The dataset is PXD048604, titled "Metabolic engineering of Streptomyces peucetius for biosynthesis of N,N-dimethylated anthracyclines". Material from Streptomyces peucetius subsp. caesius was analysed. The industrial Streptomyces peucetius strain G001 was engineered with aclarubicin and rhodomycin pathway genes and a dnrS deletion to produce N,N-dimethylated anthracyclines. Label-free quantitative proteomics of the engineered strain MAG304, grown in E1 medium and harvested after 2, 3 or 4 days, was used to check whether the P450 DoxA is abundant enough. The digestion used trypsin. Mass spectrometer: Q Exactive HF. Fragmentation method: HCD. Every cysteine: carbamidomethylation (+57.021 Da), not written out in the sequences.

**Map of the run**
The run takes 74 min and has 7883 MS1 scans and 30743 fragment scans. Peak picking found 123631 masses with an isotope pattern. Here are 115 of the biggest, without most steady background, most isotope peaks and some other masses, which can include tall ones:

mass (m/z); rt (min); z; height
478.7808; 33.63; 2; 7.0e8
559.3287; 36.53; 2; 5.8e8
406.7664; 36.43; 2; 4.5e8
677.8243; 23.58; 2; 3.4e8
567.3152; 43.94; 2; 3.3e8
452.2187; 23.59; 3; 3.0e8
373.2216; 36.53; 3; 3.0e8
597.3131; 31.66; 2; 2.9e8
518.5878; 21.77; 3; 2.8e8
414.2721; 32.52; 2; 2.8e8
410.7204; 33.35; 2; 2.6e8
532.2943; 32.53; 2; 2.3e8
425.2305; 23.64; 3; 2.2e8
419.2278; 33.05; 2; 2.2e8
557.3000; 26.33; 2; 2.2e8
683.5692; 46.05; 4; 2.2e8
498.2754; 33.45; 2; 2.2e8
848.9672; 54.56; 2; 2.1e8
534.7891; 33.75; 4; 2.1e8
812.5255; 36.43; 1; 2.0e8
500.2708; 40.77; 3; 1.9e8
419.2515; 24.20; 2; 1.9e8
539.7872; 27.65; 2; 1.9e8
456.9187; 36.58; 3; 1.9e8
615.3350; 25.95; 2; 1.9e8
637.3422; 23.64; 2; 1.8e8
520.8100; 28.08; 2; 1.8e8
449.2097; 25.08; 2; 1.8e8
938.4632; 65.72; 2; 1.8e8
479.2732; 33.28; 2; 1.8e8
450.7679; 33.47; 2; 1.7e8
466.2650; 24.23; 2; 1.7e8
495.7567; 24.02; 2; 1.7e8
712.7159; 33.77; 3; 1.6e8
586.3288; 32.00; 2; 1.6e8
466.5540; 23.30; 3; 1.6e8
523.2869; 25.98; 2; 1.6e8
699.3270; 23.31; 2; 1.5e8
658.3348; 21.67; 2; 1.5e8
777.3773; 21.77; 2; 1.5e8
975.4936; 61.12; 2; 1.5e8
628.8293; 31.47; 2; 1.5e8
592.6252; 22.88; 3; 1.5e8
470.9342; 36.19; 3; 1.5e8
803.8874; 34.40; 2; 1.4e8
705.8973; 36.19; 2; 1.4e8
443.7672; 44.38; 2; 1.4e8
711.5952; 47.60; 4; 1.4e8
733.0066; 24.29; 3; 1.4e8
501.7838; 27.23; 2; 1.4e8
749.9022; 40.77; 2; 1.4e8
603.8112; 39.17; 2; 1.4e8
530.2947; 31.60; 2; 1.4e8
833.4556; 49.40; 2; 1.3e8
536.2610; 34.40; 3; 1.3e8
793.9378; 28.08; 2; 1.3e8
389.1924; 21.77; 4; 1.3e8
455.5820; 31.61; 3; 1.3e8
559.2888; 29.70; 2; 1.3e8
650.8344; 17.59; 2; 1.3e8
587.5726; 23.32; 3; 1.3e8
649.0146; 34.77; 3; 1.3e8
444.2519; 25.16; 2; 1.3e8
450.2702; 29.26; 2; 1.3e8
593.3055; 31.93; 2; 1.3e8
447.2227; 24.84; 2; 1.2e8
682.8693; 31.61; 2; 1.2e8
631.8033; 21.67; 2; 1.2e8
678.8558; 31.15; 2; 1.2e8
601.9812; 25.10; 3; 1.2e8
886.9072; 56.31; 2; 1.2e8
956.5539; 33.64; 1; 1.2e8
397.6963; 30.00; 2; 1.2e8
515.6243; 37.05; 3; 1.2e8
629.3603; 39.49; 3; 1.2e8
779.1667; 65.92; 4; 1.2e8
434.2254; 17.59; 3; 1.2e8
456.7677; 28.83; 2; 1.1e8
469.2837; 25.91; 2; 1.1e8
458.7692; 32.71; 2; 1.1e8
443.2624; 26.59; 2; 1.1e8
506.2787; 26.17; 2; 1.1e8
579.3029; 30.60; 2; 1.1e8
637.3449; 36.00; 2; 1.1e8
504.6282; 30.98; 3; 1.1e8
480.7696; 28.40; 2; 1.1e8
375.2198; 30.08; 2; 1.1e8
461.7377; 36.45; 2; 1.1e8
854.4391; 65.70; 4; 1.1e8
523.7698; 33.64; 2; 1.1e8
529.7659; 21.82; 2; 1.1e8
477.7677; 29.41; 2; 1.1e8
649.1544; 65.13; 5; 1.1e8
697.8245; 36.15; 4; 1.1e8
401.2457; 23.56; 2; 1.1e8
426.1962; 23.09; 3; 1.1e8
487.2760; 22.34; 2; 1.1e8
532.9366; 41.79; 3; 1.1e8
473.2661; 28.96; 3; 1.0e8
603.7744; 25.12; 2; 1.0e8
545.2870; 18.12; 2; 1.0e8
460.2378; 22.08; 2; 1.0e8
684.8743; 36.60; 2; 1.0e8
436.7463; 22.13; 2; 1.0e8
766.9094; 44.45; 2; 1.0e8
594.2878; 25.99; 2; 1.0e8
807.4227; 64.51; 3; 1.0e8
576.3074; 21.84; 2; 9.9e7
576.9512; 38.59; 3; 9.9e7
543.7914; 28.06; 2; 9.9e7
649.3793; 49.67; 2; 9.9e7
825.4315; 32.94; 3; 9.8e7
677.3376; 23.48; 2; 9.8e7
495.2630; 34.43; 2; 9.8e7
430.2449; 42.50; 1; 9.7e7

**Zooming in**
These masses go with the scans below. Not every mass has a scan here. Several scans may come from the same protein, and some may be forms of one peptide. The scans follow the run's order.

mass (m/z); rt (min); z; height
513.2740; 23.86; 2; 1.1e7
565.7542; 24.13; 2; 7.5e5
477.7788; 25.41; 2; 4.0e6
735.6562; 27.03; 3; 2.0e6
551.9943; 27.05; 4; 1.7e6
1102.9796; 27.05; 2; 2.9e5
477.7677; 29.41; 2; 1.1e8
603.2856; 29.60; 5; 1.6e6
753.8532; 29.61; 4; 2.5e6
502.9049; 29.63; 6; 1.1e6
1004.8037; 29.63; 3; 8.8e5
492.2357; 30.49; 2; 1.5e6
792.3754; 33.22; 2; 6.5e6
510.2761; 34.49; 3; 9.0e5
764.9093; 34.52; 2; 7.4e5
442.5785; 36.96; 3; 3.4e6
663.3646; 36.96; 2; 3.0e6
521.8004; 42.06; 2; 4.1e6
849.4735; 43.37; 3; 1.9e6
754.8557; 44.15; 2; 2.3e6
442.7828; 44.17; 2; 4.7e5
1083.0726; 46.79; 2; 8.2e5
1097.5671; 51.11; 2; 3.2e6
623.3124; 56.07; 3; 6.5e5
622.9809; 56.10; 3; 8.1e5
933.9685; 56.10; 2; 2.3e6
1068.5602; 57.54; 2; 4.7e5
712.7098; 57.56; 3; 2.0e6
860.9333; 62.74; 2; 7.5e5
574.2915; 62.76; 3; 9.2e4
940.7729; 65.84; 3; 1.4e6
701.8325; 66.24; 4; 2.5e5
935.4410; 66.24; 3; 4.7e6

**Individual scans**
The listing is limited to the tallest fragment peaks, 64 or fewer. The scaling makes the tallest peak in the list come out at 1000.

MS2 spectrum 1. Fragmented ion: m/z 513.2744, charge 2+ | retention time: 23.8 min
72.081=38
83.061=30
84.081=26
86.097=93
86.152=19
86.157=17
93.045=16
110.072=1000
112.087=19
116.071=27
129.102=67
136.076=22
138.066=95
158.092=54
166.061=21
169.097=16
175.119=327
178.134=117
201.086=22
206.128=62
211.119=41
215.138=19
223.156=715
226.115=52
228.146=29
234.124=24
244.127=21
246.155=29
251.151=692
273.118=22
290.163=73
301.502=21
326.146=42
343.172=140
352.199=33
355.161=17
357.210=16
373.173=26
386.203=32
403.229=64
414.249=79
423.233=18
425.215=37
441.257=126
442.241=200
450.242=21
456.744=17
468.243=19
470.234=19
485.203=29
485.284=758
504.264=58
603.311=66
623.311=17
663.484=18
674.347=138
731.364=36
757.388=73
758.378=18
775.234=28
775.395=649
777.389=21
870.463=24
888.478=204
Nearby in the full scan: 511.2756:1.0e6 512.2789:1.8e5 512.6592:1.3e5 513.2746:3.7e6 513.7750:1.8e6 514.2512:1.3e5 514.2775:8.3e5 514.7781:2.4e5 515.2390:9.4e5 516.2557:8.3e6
Matched peaks: 110.072 -> Imm-H; 223.156 -> a2; 251.151 -> b2; 775.395 -> y7; 175.119 -> y1; 888.478 -> y8; 674.347 -> y6; 86.097 -> Imm-L/I; 757.388 -> y7-H2O; 603.311 -> y5; 403.229 -> y3; 504.264 -> precursor-H2O++; 158.092 -> y1-NH3; 352.199 -> b3; 386.203 -> y3-NH3; 373.173 -> internal TAAE; 870.463 -> y8-H2O; 201.086 -> internal AE; 273.118 -> y2-NH3; 244.127 -> internal TAA; 112.087 -> Imm-R-NH3; 215.138 -> internal LT; 423.233 -> b4; 623.311 -> b6; 357.210 -> internal LTAA
Matches:
1. HLTAAELDR, probability 0.99
Protein: Amidohydrolase (OGH68_30865, A0ABY6IHP6)

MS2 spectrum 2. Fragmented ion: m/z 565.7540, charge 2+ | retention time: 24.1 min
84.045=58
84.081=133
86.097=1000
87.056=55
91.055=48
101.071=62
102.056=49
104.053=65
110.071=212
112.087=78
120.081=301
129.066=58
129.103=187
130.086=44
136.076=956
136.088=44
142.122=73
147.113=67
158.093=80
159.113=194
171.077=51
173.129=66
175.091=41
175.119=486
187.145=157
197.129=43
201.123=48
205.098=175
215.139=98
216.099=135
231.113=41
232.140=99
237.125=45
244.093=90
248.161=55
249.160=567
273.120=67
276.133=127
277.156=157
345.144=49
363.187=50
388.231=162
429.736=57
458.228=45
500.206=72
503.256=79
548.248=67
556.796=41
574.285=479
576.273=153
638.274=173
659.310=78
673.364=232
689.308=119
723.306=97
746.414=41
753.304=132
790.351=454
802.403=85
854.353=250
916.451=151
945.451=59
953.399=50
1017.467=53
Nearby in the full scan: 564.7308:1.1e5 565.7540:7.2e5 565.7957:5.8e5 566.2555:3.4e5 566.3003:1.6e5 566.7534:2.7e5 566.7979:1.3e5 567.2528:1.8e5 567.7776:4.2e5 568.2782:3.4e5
Matched peaks: 86.097 -> Imm-L/I; 136.076 -> Imm-Y; 249.160 -> a2; 175.119 -> y1; 790.351 -> y8-CH4SO; 854.353 -> y8; 638.274 -> y6; 277.156 -> b2; 753.304 -> y7; 689.308 -> y7-CH4SO; 158.093 -> y1-NH3; 112.087 -> Imm-R-NH3; 500.206 -> y9-H2O++; 104.053 -> Imm-M
Matches:
1. IYTDGGM[Oxidation]MAR, probability 0.60
2. IYTDGGMM[Oxidation]AR, probability 0.30
These differ only in where the modification sits.
Protein: Amidohydrolase (OGH68_30865, A0ABY6IHP6)
Probable second peptide in the scan: ITNEVADVNR/2 at m/z 565.79, with 215.139 -> b2; 388.231 -> y3; 458.228 -> b4; 503.256 -> y4; 673.364 -> y6; 802.403 -> y7; 916.451 -> y8

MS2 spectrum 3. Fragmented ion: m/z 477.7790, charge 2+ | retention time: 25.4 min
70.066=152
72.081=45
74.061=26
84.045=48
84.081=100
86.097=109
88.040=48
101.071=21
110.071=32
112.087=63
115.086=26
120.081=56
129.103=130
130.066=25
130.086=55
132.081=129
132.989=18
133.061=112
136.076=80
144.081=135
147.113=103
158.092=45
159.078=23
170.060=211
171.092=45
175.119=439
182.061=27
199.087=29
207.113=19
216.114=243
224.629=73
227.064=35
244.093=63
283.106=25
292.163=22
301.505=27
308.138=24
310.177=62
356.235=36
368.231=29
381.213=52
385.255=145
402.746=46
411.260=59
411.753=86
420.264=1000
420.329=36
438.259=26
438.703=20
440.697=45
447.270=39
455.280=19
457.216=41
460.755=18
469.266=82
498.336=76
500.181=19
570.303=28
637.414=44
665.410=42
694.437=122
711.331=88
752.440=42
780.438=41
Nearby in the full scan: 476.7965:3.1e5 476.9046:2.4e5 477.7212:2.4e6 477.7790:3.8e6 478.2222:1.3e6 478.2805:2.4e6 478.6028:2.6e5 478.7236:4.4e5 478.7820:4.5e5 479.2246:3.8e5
Matched peaks: 420.264 -> y7++; 175.119 -> y1; 70.066 -> Imm-P; 385.255 -> y3; 694.437 -> y6-NH3; 86.097 -> Imm-L/I; 411.753 -> y7-NH3++; 469.266 -> precursor-NH3++; 498.336 -> y4; 112.087 -> Imm-R-NH3; 244.093 -> b2; 84.045 -> Imm-Q-NH3; 88.040 -> a1; 158.092 -> y1-NH3; 637.414 -> y5-NH3; 752.440 -> a7; 780.438 -> b7; 457.216 -> b4; 356.235 -> y6++; 227.064 -> b2-NH3; 368.231 -> y3-NH3; 570.303 -> b5; 283.106 -> b3-H2O; 101.071 -> Imm-Q
Matches:
1. DQGRLPLR, probability 0.95
Protein: Amidohydrolase (OGH68_30865, A0ABY6IHP6)

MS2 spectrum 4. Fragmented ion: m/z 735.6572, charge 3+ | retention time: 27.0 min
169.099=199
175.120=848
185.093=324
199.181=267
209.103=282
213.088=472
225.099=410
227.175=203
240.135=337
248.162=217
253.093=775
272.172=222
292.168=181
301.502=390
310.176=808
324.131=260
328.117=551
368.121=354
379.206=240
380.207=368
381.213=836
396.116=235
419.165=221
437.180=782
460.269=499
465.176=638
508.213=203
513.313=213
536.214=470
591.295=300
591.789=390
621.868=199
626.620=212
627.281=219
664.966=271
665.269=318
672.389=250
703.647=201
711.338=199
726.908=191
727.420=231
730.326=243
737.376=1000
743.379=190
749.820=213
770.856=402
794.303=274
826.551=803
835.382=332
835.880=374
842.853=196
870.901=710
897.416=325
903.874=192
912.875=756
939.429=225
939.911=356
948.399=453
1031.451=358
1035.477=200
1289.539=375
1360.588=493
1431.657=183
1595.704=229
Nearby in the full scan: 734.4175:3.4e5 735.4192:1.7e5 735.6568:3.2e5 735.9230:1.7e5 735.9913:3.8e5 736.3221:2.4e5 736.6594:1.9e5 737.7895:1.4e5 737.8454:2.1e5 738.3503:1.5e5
Matched peaks: 381.213 -> y3; 310.176 -> y2; 437.180 -> a4; 912.875 -> b16++; 870.901 -> y15++; 465.176 -> b4; 328.117 -> b3; 213.088 -> b2; 536.214 -> b5; 948.399 -> b17++; 770.856 -> y13++; 835.880 -> y14++ isotope; 368.121 -> internal DDH; 835.382 -> y14++; 897.416 -> y8; 185.093 -> a2; 591.295 -> y10++; 794.303 -> b7; 664.966 -> y17+++; 324.131 -> b6-H2O++; 939.429 -> y16++; 626.620 -> y16+++; 711.338 -> y7; 903.874 -> b16-H2O++; 292.168 -> y2-H2O
Matches:
1. PDDHAEETEQRWGGTDAYK, probability 0.99

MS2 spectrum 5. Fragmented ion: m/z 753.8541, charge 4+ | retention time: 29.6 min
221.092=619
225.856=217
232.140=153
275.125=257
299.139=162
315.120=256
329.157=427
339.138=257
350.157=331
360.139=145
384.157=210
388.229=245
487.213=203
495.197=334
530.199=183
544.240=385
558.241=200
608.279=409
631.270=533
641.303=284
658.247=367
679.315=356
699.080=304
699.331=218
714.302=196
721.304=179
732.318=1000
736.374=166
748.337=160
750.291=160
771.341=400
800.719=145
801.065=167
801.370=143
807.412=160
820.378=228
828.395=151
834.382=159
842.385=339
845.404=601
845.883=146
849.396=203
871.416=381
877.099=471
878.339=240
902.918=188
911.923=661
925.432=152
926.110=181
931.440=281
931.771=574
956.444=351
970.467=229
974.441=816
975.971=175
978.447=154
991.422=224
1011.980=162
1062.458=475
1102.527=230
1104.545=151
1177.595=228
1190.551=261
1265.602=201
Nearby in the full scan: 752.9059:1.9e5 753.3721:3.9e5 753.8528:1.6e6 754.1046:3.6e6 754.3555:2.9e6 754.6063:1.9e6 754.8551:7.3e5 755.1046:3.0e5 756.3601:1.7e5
Matched peaks: 732.318 -> y7; 974.441 -> y9; 911.923 -> y16++; 221.092 -> b2; 845.404 -> y8; 931.771 -> y25+++ isotope; 631.270 -> y6; 1062.458 -> b10; 877.099 -> y24+++; 608.279 -> y16+++; 544.240 -> y5; 956.444 -> y9-H2O; 350.157 -> y3; 931.440 -> y25+++; 1190.551 -> b11; 275.125 -> y2-H2O; 878.339 -> b8; 1102.527 -> y10; 991.422 -> b9; 384.157 -> b3; 487.213 -> y4; 1265.602 -> y11; 558.241 -> internal PTTEE; 714.302 -> y7-H2O; 902.918 -> y16-H2O++; 721.304 -> internal PTTEEY; 975.971 -> y17++; 750.291 -> b7; 800.719 -> y21+++; 360.139 -> internal TEE; 801.370 -> b15-NH3++
Matches:
1. GYYGGDHQIAKPTTEEYKEITSGHGHH, probability 0.99

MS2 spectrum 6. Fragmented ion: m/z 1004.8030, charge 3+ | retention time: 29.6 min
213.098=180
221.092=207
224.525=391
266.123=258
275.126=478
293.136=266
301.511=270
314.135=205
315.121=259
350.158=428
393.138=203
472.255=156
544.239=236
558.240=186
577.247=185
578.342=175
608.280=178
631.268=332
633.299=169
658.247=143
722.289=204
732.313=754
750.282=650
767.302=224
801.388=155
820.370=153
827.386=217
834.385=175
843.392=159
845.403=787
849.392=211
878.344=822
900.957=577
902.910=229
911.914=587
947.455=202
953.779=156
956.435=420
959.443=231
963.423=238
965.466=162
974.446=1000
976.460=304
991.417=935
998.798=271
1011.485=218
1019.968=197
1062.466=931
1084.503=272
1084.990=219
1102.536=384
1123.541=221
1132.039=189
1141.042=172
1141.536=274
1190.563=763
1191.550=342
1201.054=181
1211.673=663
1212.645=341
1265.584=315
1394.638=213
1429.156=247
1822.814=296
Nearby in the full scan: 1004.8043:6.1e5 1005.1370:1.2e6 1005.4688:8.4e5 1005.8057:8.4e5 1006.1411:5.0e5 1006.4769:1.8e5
The same neutral mass as scan 5, in a different charge state and at about the same time. Shared peaks include that scan's y5, y6, y7, y8, y9, y10, y11 and y16++.
Matched peaks: 974.446 -> y9; 991.417 -> b9; 1062.466 -> b10; 878.344 -> b8; 845.403 -> y8; 1190.563 -> b11; 732.313 -> y7; 750.282 -> b7; 911.914 -> y16++; 275.126 -> y2-H2O; 350.158 -> y3; 956.435 -> y9-H2O; 1102.536 -> y10; 1191.550 -> b21++; 631.268 -> y6; 1265.584 -> y11; 1822.814 -> y16; 1141.536 -> b20++ isotope; 1084.503 -> b19++; 998.798 -> precursor-H2O+++; 293.136 -> y2; 266.123 -> internal HQ; 1429.156 -> b26++; 963.423 -> a9; 544.239 -> y5; 902.910 -> y16-H2O++; 1123.541 -> y20-NH3++; 1011.485 -> y18++; 827.386 -> y8-H2O; 1394.638 -> y12; 221.092 -> b2; 722.289 -> a7; 393.138 -> internal YGGD; 1019.968 -> b18++; 1132.039 -> y20++; 558.240 -> internal PTTEE; 1141.042 -> b20++; 633.299 -> y11++
Matches:
1. GYYGGDHQIAKPTTEEYKEITSGHGHH, probability 0.99

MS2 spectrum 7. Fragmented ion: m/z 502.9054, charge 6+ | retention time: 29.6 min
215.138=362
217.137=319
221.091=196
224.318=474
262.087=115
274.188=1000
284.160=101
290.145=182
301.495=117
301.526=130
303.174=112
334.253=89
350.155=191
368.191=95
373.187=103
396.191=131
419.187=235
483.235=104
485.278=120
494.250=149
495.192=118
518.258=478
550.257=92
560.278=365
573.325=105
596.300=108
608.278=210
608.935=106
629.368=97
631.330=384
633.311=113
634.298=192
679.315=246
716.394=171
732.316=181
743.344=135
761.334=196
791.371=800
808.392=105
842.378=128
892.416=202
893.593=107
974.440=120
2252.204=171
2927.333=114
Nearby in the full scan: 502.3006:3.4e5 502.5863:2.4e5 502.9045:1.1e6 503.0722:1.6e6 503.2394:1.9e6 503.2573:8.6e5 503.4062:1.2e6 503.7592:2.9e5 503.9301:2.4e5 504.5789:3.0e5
Same neutral mass as scan 5, in a different charge state and at about the same time. Shared peaks include scan 5's b2, y3, y7, y9 and y16+++.
Matched peaks: 608.278 -> y16+++; 221.091 -> b2; 350.155 -> y3; 732.316 -> y7; 974.440 -> y9; 633.311 -> y11++; 368.191 -> y10+++
Matches:
1. GYYGGDHQIAKPTTEEYKEITSGHGHH, probability 0.90

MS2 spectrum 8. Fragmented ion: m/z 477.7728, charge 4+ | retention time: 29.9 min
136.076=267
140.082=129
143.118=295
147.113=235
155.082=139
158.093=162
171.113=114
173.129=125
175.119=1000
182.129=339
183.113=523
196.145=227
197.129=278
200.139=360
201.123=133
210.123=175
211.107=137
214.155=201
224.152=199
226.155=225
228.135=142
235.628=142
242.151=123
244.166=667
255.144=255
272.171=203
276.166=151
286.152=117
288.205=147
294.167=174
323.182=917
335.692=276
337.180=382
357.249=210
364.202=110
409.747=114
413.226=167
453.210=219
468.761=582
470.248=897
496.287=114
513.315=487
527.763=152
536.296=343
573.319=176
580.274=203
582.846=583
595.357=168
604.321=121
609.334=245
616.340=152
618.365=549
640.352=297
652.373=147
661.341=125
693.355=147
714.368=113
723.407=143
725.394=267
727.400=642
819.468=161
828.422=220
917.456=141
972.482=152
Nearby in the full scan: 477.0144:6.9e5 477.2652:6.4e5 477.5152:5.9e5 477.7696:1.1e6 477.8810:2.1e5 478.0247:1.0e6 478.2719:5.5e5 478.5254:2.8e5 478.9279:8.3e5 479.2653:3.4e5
Matched peaks: 175.119 -> y1; 582.846 -> y10++; 618.365 -> y11++; 513.315 -> y4; 337.180 -> b5++; 536.296 -> b4; 725.394 -> y6; 255.144 -> y2-NH3; 272.171 -> y2; 294.167 -> b2; 158.093 -> y1-NH3; 242.151 -> internal AGL; 496.287 -> y4-NH3
Matches:
1. HRVE[Methyl]HAGLIRPDQLPR, probability 0.80
2. HR[Methyl]VEHAGLIRPDQLPR, probability 0.10
These differ only in where the modification sits.
Protein: Amidohydrolase (OGH68_30865, A0ABY6IHP6)

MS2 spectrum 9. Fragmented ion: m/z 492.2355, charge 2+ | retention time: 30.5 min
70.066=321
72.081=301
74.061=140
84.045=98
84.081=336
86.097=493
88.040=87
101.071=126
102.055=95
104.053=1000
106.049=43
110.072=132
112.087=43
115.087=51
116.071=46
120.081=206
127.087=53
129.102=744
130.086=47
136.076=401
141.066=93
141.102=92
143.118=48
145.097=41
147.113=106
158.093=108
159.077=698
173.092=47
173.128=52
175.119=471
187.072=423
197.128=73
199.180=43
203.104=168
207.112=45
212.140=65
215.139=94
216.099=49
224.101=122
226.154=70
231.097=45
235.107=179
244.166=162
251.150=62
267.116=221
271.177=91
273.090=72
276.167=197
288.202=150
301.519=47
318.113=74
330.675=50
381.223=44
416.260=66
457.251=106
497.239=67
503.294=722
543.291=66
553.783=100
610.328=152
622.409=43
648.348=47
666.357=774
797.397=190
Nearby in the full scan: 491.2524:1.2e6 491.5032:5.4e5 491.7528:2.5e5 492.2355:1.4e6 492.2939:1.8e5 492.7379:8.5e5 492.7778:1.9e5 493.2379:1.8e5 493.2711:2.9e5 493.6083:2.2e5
Matched peaks: 104.053 -> Imm-M; 666.357 -> y5; 503.294 -> y4; 159.077 -> a2; 86.097 -> Imm-L/I; 175.119 -> y1; 187.072 -> b2; 136.076 -> Imm-Y; 797.397 -> y6; 288.202 -> y2; 101.071 -> Imm-Q; 158.093 -> y1-NH3; 84.045 -> Imm-Q-NH3; 271.177 -> y2-NH3; 88.040 -> a1; 318.113 -> b3; 416.260 -> y3; 216.099 -> internal SQ; 648.348 -> y5-H2O; 112.087 -> Imm-R-NH3
Matches:
1. DAMYSQLR, probability 0.99

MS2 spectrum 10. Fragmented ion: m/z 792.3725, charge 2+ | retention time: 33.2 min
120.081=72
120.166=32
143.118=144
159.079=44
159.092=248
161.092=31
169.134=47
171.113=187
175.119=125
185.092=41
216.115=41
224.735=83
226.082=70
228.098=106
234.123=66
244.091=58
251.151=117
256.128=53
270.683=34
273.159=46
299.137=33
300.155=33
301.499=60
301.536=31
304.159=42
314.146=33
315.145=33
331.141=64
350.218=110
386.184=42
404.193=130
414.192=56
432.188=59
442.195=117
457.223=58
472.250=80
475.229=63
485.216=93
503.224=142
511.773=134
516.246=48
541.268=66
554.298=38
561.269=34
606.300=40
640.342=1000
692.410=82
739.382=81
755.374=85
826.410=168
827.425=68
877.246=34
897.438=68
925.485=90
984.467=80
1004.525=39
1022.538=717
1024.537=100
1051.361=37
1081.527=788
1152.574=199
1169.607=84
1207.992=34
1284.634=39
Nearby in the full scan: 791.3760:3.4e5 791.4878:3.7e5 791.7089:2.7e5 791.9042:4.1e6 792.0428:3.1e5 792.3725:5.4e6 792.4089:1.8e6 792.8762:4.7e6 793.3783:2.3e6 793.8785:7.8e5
Matched peaks: 640.342 -> y6; 1081.527 -> y11; 159.092 -> Imm-W; 1152.574 -> y12; 826.410 -> y8; 503.224 -> b5; 404.193 -> a4; 175.119 -> y1; 442.195 -> internal PSAAD; 228.098 -> b3-H2O; 485.216 -> b5-H2O; 755.374 -> y7; 984.467 -> y10; 472.250 -> y4; 897.438 -> y9; 541.268 -> y11++; 331.141 -> internal SGW; 475.229 -> a5; 432.188 -> b4; 256.128 -> internal APS; 304.159 -> y2; 185.092 -> internal PS; 315.145 -> internal GWA; 161.092 -> a2
Matches:
1. TSGWAPSAADPAPAER, probability 0.90
Probable second peptide in the scan: AVENFPVSGQHLER/2 at m/z 791.90, with 171.113 -> b2; 300.155 -> b3; 561.269 -> b5; 739.382 -> y6; 925.485 -> y8; 1022.538 -> y9; 1169.607 -> y10

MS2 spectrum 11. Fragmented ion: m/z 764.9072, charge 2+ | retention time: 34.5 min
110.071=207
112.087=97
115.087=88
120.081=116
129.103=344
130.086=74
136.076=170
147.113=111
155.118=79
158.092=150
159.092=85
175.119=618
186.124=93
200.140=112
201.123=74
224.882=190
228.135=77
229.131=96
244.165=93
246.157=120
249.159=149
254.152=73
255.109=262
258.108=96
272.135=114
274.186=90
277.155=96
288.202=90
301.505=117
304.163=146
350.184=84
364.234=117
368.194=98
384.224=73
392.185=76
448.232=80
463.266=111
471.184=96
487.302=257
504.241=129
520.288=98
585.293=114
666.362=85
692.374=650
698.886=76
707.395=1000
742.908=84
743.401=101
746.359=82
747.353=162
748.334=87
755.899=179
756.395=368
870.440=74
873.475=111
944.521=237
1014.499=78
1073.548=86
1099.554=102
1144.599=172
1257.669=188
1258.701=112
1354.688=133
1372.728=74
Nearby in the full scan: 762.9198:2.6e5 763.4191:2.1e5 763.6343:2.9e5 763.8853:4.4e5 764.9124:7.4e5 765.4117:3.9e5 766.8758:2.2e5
Matched peaks: 707.395 -> y14++; 175.119 -> y1; 756.395 -> precursor-NH3++; 255.109 -> b2-NH3; 487.302 -> y5; 944.521 -> y10; 1257.669 -> y13; 755.899 -> precursor-H2O++; 1144.599 -> y12; 158.092 -> y1-NH3; 1354.688 -> b14; 246.157 -> y2; 272.135 -> b2; 585.293 -> b5; 873.475 -> y9; 1099.554 -> b11; 368.194 -> b3-NH3; 112.087 -> Imm-R-NH3; 258.108 -> internal EAG; 229.131 -> y2-NH3; 1073.548 -> y11; 448.232 -> b9-H2O++; 698.886 -> y14-NH3++; 201.123 -> internal TV
Matches:
1. DRIAEAGTVEGLAAR, probability 0.99

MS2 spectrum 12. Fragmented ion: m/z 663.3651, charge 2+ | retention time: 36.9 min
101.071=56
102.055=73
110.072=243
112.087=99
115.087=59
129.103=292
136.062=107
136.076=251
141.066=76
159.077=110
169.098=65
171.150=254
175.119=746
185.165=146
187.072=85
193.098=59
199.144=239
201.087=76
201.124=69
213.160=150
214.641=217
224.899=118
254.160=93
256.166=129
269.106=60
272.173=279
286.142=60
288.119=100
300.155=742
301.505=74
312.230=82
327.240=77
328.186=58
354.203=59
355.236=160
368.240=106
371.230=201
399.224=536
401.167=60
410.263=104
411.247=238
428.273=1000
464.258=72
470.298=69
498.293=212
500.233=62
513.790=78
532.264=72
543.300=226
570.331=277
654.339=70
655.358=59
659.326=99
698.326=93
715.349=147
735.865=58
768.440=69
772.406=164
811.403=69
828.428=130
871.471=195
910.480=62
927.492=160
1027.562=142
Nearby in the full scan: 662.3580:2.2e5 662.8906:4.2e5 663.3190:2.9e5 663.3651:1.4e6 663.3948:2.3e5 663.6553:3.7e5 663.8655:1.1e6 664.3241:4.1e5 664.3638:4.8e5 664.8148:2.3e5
Matched peaks: 428.273 -> y3; 175.119 -> y1; 300.155 -> b3; 399.224 -> b4; 570.331 -> y10++; 171.150 -> internal VV-CO; 199.144 -> internal VV; 411.247 -> y3-NH3; 543.300 -> y4; 498.293 -> b5; 371.230 -> a4; 213.160 -> internal LV; 715.349 -> y6; 185.165 -> internal LV-CO; 828.428 -> y7; 159.077 -> a2; 410.263 -> y3-H2O; 112.087 -> Imm-R-NH3; 698.326 -> y6-NH3; 254.160 -> internal PR; 187.072 -> b2; 312.230 -> internal LVV; 513.790 -> y9++; 464.258 -> y8++; 470.298 -> a5; 811.403 -> y7-NH3; 910.480 -> y8-NH3; 401.167 -> internal LGDD; 286.142 -> internal LGD; 328.186 -> internal DLV
Matches:
1. ADLVVLGDDPRR, probability 0.99
Protein: Amidohydrolase (OGH68_30865, A0ABY6IHP6)

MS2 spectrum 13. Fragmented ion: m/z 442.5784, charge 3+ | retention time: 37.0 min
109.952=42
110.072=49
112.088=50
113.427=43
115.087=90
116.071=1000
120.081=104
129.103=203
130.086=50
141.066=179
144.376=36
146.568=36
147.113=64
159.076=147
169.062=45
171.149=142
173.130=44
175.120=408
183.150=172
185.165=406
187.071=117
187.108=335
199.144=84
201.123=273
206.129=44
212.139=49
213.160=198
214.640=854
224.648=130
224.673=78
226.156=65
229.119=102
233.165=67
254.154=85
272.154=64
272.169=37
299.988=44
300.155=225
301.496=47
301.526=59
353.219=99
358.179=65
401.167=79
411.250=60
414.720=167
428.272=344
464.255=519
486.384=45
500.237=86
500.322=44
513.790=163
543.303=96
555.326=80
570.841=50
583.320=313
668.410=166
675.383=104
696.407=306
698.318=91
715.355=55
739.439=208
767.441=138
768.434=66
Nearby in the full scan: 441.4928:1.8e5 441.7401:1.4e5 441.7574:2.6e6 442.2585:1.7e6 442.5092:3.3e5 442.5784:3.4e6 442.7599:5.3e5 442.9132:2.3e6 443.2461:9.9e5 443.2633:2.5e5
The same neutral mass as scan 12, at another charge and at about the same time. Shared peaks include scan 12's b2, b3, y1, y3, y4, y6, y8++ and y9++.
Matched peaks: 214.640 -> y3++; 464.255 -> y8++; 175.120 -> y1; 428.272 -> y3; 300.155 -> b3; 414.720 -> y7++; 513.790 -> y9++; 159.076 -> a2; 187.071 -> b2; 543.303 -> y4; 698.318 -> y6-NH3; 401.167 -> internal LGDD; 358.179 -> y6++; 272.154 -> y4++; 411.250 -> y3-NH3; 715.355 -> y6; 112.088 -> Imm-R-NH3; 169.062 -> b2-H2O; 206.129 -> y3-NH3++
Matches:
1. ADLVVLGDDPRR, probability 0.99
Protein: Amidohydrolase (OGH68_30865, A0ABY6IHP6)

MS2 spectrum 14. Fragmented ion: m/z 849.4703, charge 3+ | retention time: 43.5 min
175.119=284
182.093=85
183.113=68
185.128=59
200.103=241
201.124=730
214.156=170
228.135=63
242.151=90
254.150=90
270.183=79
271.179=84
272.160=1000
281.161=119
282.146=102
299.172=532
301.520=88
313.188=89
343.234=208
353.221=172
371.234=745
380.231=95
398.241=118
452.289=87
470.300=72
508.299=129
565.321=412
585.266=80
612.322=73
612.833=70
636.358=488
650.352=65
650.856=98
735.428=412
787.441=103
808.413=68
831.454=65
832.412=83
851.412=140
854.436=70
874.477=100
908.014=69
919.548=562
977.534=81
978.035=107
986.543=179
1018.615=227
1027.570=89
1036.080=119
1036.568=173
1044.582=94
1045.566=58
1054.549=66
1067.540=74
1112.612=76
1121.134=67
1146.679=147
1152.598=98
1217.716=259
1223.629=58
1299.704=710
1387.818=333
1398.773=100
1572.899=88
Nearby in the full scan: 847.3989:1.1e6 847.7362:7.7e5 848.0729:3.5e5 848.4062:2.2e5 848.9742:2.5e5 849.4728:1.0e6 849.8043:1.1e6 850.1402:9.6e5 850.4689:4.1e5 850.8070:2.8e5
Matched peaks: none made
Matches: no confident match
Part of the spectrum fits: QAVVPSAGLSGTAAQLAR/2 at m/z 848.98, with 175.119 -> y1; 200.103 -> b2; 299.172 -> b3; 398.241 -> b4; 787.441 -> y8; 874.477 -> y9; 1044.582 -> y11; 1299.704 -> y14; 1398.773 -> y15

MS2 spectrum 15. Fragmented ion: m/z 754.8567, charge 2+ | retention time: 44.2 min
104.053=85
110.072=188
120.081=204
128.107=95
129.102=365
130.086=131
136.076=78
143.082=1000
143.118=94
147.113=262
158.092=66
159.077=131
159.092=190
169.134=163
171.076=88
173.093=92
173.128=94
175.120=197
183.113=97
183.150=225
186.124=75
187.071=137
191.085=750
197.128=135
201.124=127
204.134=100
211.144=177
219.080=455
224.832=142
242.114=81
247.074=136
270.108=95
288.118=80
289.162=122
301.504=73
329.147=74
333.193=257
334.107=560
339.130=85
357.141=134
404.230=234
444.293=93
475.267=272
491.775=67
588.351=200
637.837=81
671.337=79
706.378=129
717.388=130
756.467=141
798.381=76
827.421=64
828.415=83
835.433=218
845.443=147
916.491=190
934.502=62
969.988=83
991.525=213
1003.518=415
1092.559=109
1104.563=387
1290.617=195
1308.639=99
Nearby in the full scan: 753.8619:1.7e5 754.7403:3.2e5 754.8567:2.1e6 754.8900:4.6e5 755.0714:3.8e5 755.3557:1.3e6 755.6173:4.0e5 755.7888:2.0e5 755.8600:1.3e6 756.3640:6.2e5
Matched peaks: 143.082 -> internal AA; 191.085 -> a2; 334.107 -> b3; 219.080 -> b2; 1003.518 -> y9; 1104.563 -> y10; 129.102 -> y1-H2O; 475.267 -> y4; 147.113 -> y1; 333.193 -> y2; 404.230 -> y3; 588.351 -> y5; 159.092 -> Imm-W; 916.491 -> y8; 187.071 -> internal DA; 247.074 -> internal MD; 159.077 -> internal SA; 130.086 -> y1-NH3; 717.388 -> y6; 270.108 -> internal DAT-H2O; 173.093 -> internal AT; 104.053 -> Imm-M; 288.118 -> internal DAT; 329.147 -> internal AQE
Matches:
1. SMDATSAQELAAWK, probability 0.99
Probable second peptide in the scan: VTTDTGVEFDAVVR/2 at m/z 754.88, with 175.120 -> y1; 201.124 -> b2; 444.293 -> y4; 835.433 -> y7; 934.502 -> y8; 991.525 -> y9; 1308.639 -> y12

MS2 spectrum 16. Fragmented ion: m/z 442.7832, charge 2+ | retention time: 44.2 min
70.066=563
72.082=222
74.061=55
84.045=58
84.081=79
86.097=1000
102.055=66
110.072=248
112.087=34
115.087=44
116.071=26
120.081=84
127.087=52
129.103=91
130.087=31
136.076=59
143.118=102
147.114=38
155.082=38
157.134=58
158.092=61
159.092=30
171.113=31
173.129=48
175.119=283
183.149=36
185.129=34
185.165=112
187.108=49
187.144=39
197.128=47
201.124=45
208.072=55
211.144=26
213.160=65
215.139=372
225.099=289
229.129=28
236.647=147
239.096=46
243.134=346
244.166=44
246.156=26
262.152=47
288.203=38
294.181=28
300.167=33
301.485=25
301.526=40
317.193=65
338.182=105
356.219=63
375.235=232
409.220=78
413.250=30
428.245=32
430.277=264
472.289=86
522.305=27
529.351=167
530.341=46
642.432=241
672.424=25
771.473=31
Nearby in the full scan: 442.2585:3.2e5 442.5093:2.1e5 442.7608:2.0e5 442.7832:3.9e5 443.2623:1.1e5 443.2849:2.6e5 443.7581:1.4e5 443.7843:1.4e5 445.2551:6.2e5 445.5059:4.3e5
Matched peaks: 86.097 -> Imm-L/I; 215.139 -> a2; 243.134 -> b2; 175.119 -> y1; 430.277 -> y4; 642.432 -> y6; 72.082 -> Imm-V; 529.351 -> y5; 185.165 -> internal LV-CO; 102.055 -> Imm-E; 213.160 -> internal LV; 317.193 -> y3; 356.219 -> b3; 158.092 -> y1-NH3; 84.045 -> Imm-E-H2O; 157.134 -> internal IA-CO; 112.087 -> Imm-R-NH3; 185.129 -> internal IA; 300.167 -> y3-NH3; 771.473 -> y7; 413.250 -> y4-NH3; 229.129 -> y2-NH3; 246.156 -> y2
Matches:
1. LELVIAAR, probability 0.99
Probable second peptide in the scan: SHLALPVHPLTAGPSLR/4 at m/z 442.26, with 225.099 -> b2; 288.203 -> y2; 338.182 -> b3; 375.235 -> y3; 409.220 -> b4; 472.289 -> y4; 522.305 -> b5

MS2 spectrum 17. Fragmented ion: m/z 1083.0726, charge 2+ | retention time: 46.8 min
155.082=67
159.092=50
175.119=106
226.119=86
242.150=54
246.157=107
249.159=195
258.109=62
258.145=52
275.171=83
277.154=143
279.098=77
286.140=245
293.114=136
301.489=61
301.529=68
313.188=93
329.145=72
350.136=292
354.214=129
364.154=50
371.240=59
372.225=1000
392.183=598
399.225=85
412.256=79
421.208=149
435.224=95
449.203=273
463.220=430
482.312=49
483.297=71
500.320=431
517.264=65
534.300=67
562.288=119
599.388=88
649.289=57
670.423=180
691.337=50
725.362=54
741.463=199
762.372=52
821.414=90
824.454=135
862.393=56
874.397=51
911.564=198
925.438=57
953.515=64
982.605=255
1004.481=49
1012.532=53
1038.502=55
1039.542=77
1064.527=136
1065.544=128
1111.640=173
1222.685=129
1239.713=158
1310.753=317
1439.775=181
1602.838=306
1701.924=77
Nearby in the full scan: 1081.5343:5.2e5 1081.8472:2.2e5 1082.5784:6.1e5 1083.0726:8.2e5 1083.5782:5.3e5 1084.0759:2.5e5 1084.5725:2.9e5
Matched peaks: none made
Matches: unassigned

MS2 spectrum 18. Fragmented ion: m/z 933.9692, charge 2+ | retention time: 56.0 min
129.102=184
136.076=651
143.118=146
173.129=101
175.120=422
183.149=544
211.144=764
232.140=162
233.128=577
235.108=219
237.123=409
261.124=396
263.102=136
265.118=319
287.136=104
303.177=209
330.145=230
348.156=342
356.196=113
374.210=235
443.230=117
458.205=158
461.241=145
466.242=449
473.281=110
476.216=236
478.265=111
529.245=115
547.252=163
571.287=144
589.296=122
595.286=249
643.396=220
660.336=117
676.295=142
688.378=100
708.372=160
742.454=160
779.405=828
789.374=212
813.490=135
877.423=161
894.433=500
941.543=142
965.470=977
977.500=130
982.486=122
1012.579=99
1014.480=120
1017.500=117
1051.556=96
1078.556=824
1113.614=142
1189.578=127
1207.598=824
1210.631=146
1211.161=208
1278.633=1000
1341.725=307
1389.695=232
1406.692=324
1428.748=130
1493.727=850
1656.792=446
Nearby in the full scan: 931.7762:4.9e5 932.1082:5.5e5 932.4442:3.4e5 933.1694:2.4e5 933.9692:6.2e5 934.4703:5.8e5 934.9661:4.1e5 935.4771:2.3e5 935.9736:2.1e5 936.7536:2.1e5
Matched peaks: 1278.633 -> y12; 965.470 -> y9; 1493.727 -> y14; 779.405 -> y7; 1207.598 -> y11; 1078.556 -> y10; 211.144 -> b2; 136.076 -> Imm-Y; 233.128 -> internal PY-CO; 183.149 -> a2; 894.433 -> y8; 466.242 -> y4; 1656.792 -> y15; 175.120 -> y1; 261.124 -> internal PY; 348.156 -> internal PYS; 1406.692 -> y13; 595.286 -> y5; 476.216 -> internal PYSQ; 374.210 -> b3; 330.145 -> internal PYS-H2O; 235.108 -> internal YA; 789.374 -> b7; 303.177 -> y3; 547.252 -> internal PYSQA; 232.140 -> y2; 877.423 -> y16++; 708.372 -> y6; 461.241 -> b4; 571.287 -> b5-H2O; 676.295 -> internal PYSQAE; 1189.578 -> y11-H2O; 589.296 -> b5; 443.230 -> b4-H2O; 660.336 -> b6; 356.196 -> b3-H2O; 287.136 -> internal SQA
Matches:
1. LPYSQAELADAIEYAGR, probability 0.99
Protein: Amidohydrolase (OGH68_30865, A0ABY6IHP6)

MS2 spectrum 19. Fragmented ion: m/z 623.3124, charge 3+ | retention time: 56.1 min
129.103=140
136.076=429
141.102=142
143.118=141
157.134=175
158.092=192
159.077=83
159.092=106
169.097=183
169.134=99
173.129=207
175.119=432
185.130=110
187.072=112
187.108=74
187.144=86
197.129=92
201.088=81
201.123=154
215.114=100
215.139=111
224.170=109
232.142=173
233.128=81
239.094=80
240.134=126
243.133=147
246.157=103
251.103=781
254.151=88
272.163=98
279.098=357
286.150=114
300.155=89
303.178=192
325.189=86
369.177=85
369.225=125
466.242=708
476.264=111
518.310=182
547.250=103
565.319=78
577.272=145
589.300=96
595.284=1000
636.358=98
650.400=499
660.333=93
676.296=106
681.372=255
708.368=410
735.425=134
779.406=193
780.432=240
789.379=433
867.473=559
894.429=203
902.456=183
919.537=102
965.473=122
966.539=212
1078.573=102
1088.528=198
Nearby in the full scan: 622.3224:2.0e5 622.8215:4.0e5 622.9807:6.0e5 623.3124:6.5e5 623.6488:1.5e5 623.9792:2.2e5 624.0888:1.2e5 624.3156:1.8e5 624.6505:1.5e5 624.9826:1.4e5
Matched peaks: 595.284 -> y5; 251.103 -> internal YS; 466.242 -> y4; 789.379 -> b7; 175.119 -> y1; 136.076 -> Imm-Y; 708.368 -> y6; 894.429 -> y8; 1088.528 -> b10; 779.406 -> y7; 303.178 -> y3; 158.092 -> y1-NH3; 902.456 -> b8; 157.134 -> internal LA-CO; 232.142 -> y2; 243.133 -> internal EL; 577.272 -> y5-H2O; 965.473 -> y9; 286.150 -> y3-NH3; 187.072 -> internal AD; 215.139 -> internal EL-CO; 185.130 -> internal LA; 676.296 -> internal PYSQAE; 547.250 -> internal PYSQA; 215.114 -> y2-NH3; 589.300 -> b5; 660.333 -> b6; 300.155 -> internal LAD; 159.077 -> internal AD-CO; 201.088 -> internal AE
Matches:
1. LPYSQAELADAIEYAGR with an M+1 precursor, probability 0.90
Protein: Amidohydrolase (OGH68_30865, A0ABY6IHP6)

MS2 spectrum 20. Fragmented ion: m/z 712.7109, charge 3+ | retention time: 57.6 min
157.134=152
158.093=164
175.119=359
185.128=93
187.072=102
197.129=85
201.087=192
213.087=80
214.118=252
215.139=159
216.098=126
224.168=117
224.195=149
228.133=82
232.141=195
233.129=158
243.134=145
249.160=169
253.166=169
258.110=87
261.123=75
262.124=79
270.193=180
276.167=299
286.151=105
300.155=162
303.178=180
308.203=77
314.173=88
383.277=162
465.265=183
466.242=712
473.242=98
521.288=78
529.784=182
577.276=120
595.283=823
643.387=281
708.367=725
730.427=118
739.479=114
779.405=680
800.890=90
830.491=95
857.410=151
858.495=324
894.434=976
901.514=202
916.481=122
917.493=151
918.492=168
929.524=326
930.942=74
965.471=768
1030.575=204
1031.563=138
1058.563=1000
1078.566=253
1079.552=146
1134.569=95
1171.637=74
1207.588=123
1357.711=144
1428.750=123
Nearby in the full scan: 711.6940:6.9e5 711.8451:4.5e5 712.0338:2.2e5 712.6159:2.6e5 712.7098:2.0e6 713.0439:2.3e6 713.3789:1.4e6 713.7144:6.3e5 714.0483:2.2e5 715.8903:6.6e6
Compared with scan 18, this peptide measures about 269.19 Da heavier. The peaks in common include that scan's y4, y5, y6, y7, y8, y9, y10 and y11. Shifted by that mass: scan 18's b3 to 643.387 (b5 here), b4 to 730.427 (b6 here), b5 to 858.495 (b7 here), b6 to 929.524 (b8 here), b7 to 1058.563 (b9 here).
Matched peaks: 1058.563 -> b9; 894.434 -> y8; 595.283 -> y5; 965.471 -> y9; 708.367 -> y6; 466.242 -> y4; 779.405 -> y7; 175.119 -> y1; 929.524 -> b8; 858.495 -> b7; 643.387 -> b5; 1078.566 -> y10; 1030.575 -> a9; 232.141 -> y2; 201.087 -> internal AE; 465.265 -> b8++; 529.784 -> b9++; 270.193 -> b2; 303.178 -> y3; 253.166 -> b2-NH3; 158.093 -> y1-NH3; 300.155 -> internal LAD; 383.277 -> b3; 215.139 -> internal EL-CO; 233.129 -> internal PY-CO; 157.134 -> internal LA-CO; 243.134 -> internal EL; 1357.711 -> b12; 216.098 -> internal SQ; 1207.588 -> y11; 1428.750 -> b13; 577.276 -> y5-H2O; 730.427 -> b6; 286.151 -> y3-NH3; 187.072 -> internal AD; 830.491 -> a7; 185.128 -> internal LA; 314.173 -> internal AEL; 258.110 -> internal ADA; 261.123 -> internal PY; 1171.637 -> b10
Matches:
1. LRLPYSQAELADAIEYAGR, probability 0.99
Protein: Amidohydrolase (OGH68_30865, A0ABY6IHP6)

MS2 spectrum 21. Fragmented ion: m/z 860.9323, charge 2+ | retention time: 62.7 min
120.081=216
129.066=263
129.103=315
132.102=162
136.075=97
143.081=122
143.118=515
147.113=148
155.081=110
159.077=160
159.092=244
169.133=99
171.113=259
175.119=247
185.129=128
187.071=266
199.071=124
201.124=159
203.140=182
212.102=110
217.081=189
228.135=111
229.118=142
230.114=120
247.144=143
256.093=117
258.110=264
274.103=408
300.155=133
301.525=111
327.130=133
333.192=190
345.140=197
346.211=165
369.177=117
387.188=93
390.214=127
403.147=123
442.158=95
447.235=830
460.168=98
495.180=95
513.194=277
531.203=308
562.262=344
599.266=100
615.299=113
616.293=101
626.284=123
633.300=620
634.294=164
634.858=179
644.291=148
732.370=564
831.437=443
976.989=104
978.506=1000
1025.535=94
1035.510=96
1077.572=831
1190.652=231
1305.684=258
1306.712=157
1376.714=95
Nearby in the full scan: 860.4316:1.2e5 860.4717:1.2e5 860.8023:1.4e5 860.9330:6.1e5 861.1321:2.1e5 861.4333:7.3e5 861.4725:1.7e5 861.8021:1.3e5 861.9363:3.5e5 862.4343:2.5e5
Matched peaks: 978.506 -> y9; 1077.572 -> y10; 447.235 -> y4; 633.300 -> y6; 732.370 -> y7; 143.118 -> internal VA-CO; 831.437 -> y8; 274.103 -> internal GES; 562.262 -> y5; 129.103 -> y1-H2O; 531.203 -> b6; 513.194 -> b6-H2O; 187.071 -> internal GE; 258.110 -> b3; 129.066 -> b2; 171.113 -> internal VA; 1305.684 -> y12; 159.092 -> Imm-W; 1190.652 -> y11; 120.081 -> Imm-F; 345.140 -> b4; 333.192 -> y2; 217.081 -> internal ES; 346.211 -> internal VFV; 159.077 -> internal SA; 201.124 -> internal DI-CO; 644.291 -> b7; 147.113 -> y1; 247.144 -> internal VF; 229.118 -> internal DI; 300.155 -> internal ADI; 327.130 -> b4-H2O; 390.214 -> y3; 199.071 -> internal ES-H2O; 403.147 -> internal ESAD; 626.284 -> b7-H2O; 230.114 -> a3; 256.093 -> internal GES-H2O; 616.293 -> a7; 1376.714 -> y13; 387.188 -> internal SADI
Matches:
1. AGESADIVFVVADGGWK, probability 0.99

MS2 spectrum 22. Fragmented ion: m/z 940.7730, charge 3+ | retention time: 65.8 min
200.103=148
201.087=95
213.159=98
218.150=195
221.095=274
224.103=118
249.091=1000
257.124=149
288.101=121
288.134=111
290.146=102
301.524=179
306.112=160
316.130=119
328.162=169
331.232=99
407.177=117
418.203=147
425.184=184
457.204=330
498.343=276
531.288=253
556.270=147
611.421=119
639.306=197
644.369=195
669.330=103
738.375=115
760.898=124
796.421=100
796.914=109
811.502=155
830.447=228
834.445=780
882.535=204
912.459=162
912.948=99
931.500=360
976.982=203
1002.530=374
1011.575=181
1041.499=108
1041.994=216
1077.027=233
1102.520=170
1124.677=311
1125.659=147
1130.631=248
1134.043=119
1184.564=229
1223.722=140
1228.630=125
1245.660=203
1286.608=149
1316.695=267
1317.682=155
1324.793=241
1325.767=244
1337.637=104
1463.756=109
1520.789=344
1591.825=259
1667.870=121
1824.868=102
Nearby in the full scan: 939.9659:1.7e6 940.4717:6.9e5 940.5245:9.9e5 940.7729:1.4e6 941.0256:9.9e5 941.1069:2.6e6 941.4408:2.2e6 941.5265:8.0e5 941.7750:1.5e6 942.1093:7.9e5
Matched peaks: 249.091 -> b2; 1002.530 -> y8; 931.500 -> y7; 1520.789 -> y13; 221.095 -> a2; 1316.695 -> y11; 1591.825 -> y14; 531.288 -> y4; 1130.631 -> y9; 1077.027 -> y19++; 1184.564 -> y21++; 830.447 -> y6; 1041.994 -> y18++ isotope; 976.982 -> y17++; 1245.660 -> y10; 644.369 -> y5; 912.459 -> y16++; 306.112 -> b3; 1286.608 -> y23++; 418.203 -> y3; 1228.630 -> y10-NH3; 760.898 -> y13++; 288.101 -> b3-H2O; 1134.043 -> y20++; 407.177 -> internal MAGF; 288.134 -> internal TW; 1463.756 -> y12; 1041.499 -> y18++; 290.146 -> y2; 796.421 -> y14++; 201.087 -> internal AE
Matches:
1. M[Oxidation]TGFTNAEETMAGFADKATWLLQDR, probability 0.99

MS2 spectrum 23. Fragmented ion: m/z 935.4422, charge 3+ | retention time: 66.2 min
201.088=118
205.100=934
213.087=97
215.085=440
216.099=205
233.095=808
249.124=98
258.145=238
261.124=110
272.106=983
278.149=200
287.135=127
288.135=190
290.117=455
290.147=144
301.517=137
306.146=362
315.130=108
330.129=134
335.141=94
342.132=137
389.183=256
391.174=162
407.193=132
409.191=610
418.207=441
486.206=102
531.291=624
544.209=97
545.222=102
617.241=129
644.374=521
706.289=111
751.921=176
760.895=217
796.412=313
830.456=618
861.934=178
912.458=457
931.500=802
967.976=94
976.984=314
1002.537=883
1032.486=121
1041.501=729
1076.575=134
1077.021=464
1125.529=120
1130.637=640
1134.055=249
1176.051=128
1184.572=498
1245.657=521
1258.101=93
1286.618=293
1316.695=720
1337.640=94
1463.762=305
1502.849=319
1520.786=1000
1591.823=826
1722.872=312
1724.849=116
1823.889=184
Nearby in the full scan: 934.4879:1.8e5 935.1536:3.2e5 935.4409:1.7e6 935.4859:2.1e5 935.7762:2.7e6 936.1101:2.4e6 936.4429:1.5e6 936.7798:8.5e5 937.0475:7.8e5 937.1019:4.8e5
Compared with scan 22, this peptide measures about 15.99 Da lighter. The peaks in common include scan 22's y14++, y16++, y17++, y18++, y19++, y20++, y21++ and y23++. Moved by the same mass: that scan's b2 to 233.095, b3 to 290.117.
Matched peaks: 1520.786 -> y13; 272.106 -> b3-H2O; 205.100 -> a2; 1002.537 -> y8; 1591.823 -> y14; 233.095 -> b2; 931.500 -> y7; 1041.501 -> y18++; 1316.695 -> y11; 1130.637 -> y9; 531.291 -> y4; 830.456 -> y6; 644.374 -> y5; 1245.657 -> y10; 1184.572 -> y21++; 1077.021 -> y19++; 912.458 -> y16++; 290.117 -> b3; 418.207 -> y3; 215.085 -> b2-H2O; 306.146 -> internal TGF; 976.984 -> y17++; 796.412 -> y14++; 1722.872 -> y15; 1463.762 -> y12; 1286.618 -> y23++; 1134.055 -> y20++; 760.895 -> y13++; 216.099 -> internal TN; 288.135 -> internal TW; 1823.889 -> y16; 861.934 -> y15++; 290.147 -> y2; 330.129 -> internal AEE; 407.193 -> internal TGFT; 1176.051 -> y21-NH3++; 287.135 -> internal TNA; 1032.486 -> y18-H2O++; 1125.529 -> y20-NH3++; 201.088 -> internal AE; 706.289 -> b7-NH3; 315.130 -> internal NAE; 249.124 -> internal FT; 967.976 -> y17-H2O++; 1258.101 -> b23++
Matches:
1. MTGFTNAEETMAGFADKATWLLQDR, probability 0.99

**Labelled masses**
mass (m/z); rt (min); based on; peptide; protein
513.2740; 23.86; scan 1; HLTAAELDR; Amidohydrolase (A0ABY6IHP6)
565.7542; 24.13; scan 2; IYTDGGM[Oxidation]MAR (site uncertain); Amidohydrolase (A0ABY6IHP6)
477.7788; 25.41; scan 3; DQGRLPLR; Amidohydrolase (A0ABY6IHP6)
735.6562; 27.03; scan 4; PDDHAEETEQRWGGTDAYK; -
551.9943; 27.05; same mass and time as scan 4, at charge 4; PDDHAEETEQRWGGTDAYK; -
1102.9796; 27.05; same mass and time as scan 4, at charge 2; PDDHAEETEQRWGGTDAYK; -
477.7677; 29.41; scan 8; HRVE[Methyl]HAGLIRPDQLPR (site uncertain); Amidohydrolase (A0ABY6IHP6)
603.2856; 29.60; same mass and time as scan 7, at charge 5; GYYGGDHQIAKPTTEEYKEITSGHGHH; -
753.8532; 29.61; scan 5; GYYGGDHQIAKPTTEEYKEITSGHGHH; -
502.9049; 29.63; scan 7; GYYGGDHQIAKPTTEEYKEITSGHGHH; -
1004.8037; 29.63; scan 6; GYYGGDHQIAKPTTEEYKEITSGHGHH; -
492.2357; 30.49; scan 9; DAMYSQLR; -
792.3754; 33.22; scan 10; TSGWAPSAADPAPAER; -
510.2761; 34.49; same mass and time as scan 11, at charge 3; DRIAEAGTVEGLAAR; -
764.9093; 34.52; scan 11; DRIAEAGTVEGLAAR; -
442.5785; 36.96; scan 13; ADLVVLGDDPRR; Amidohydrolase (A0ABY6IHP6)
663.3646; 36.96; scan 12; ADLVVLGDDPRR; Amidohydrolase (A0ABY6IHP6)
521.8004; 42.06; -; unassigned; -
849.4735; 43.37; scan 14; unassigned; -
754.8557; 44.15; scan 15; SMDATSAQELAAWK; -
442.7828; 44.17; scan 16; LELVIAAR; -
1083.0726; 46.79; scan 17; unassigned; -
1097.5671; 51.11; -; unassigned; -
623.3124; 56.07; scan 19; LPYSQAELADAIEYAGR with an M+1 precursor; Amidohydrolase (A0ABY6IHP6)
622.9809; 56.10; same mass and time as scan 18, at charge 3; LPYSQAELADAIEYAGR; Amidohydrolase (A0ABY6IHP6)
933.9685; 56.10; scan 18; LPYSQAELADAIEYAGR; Amidohydrolase (A0ABY6IHP6)
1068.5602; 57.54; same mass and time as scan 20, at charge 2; LRLPYSQAELADAIEYAGR; Amidohydrolase (A0ABY6IHP6)
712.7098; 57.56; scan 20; LRLPYSQAELADAIEYAGR; Amidohydrolase (A0ABY6IHP6)
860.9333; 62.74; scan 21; AGESADIVFVVADGGWK; -
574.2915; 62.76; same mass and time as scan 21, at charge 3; AGESADIVFVVADGGWK; -
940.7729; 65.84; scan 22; M[Oxidation]TGFTNAEETMAGFADKATWLLQDR; -
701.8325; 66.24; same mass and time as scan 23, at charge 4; MTGFTNAEETMAGFADKATWLLQDR; -
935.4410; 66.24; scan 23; MTGFTNAEETMAGFADKATWLLQDR; -

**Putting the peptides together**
- Scans 1, 2, 3, 8, 12, 13, 18, 19 and 20: 7 peptides of Amidohydrolase (OGH68_30865, A0ABY6IHP6). These scans cover residues 117-125, 174-192, 227-234, 279-288, 357-372 and 488-499 of its 526 residues.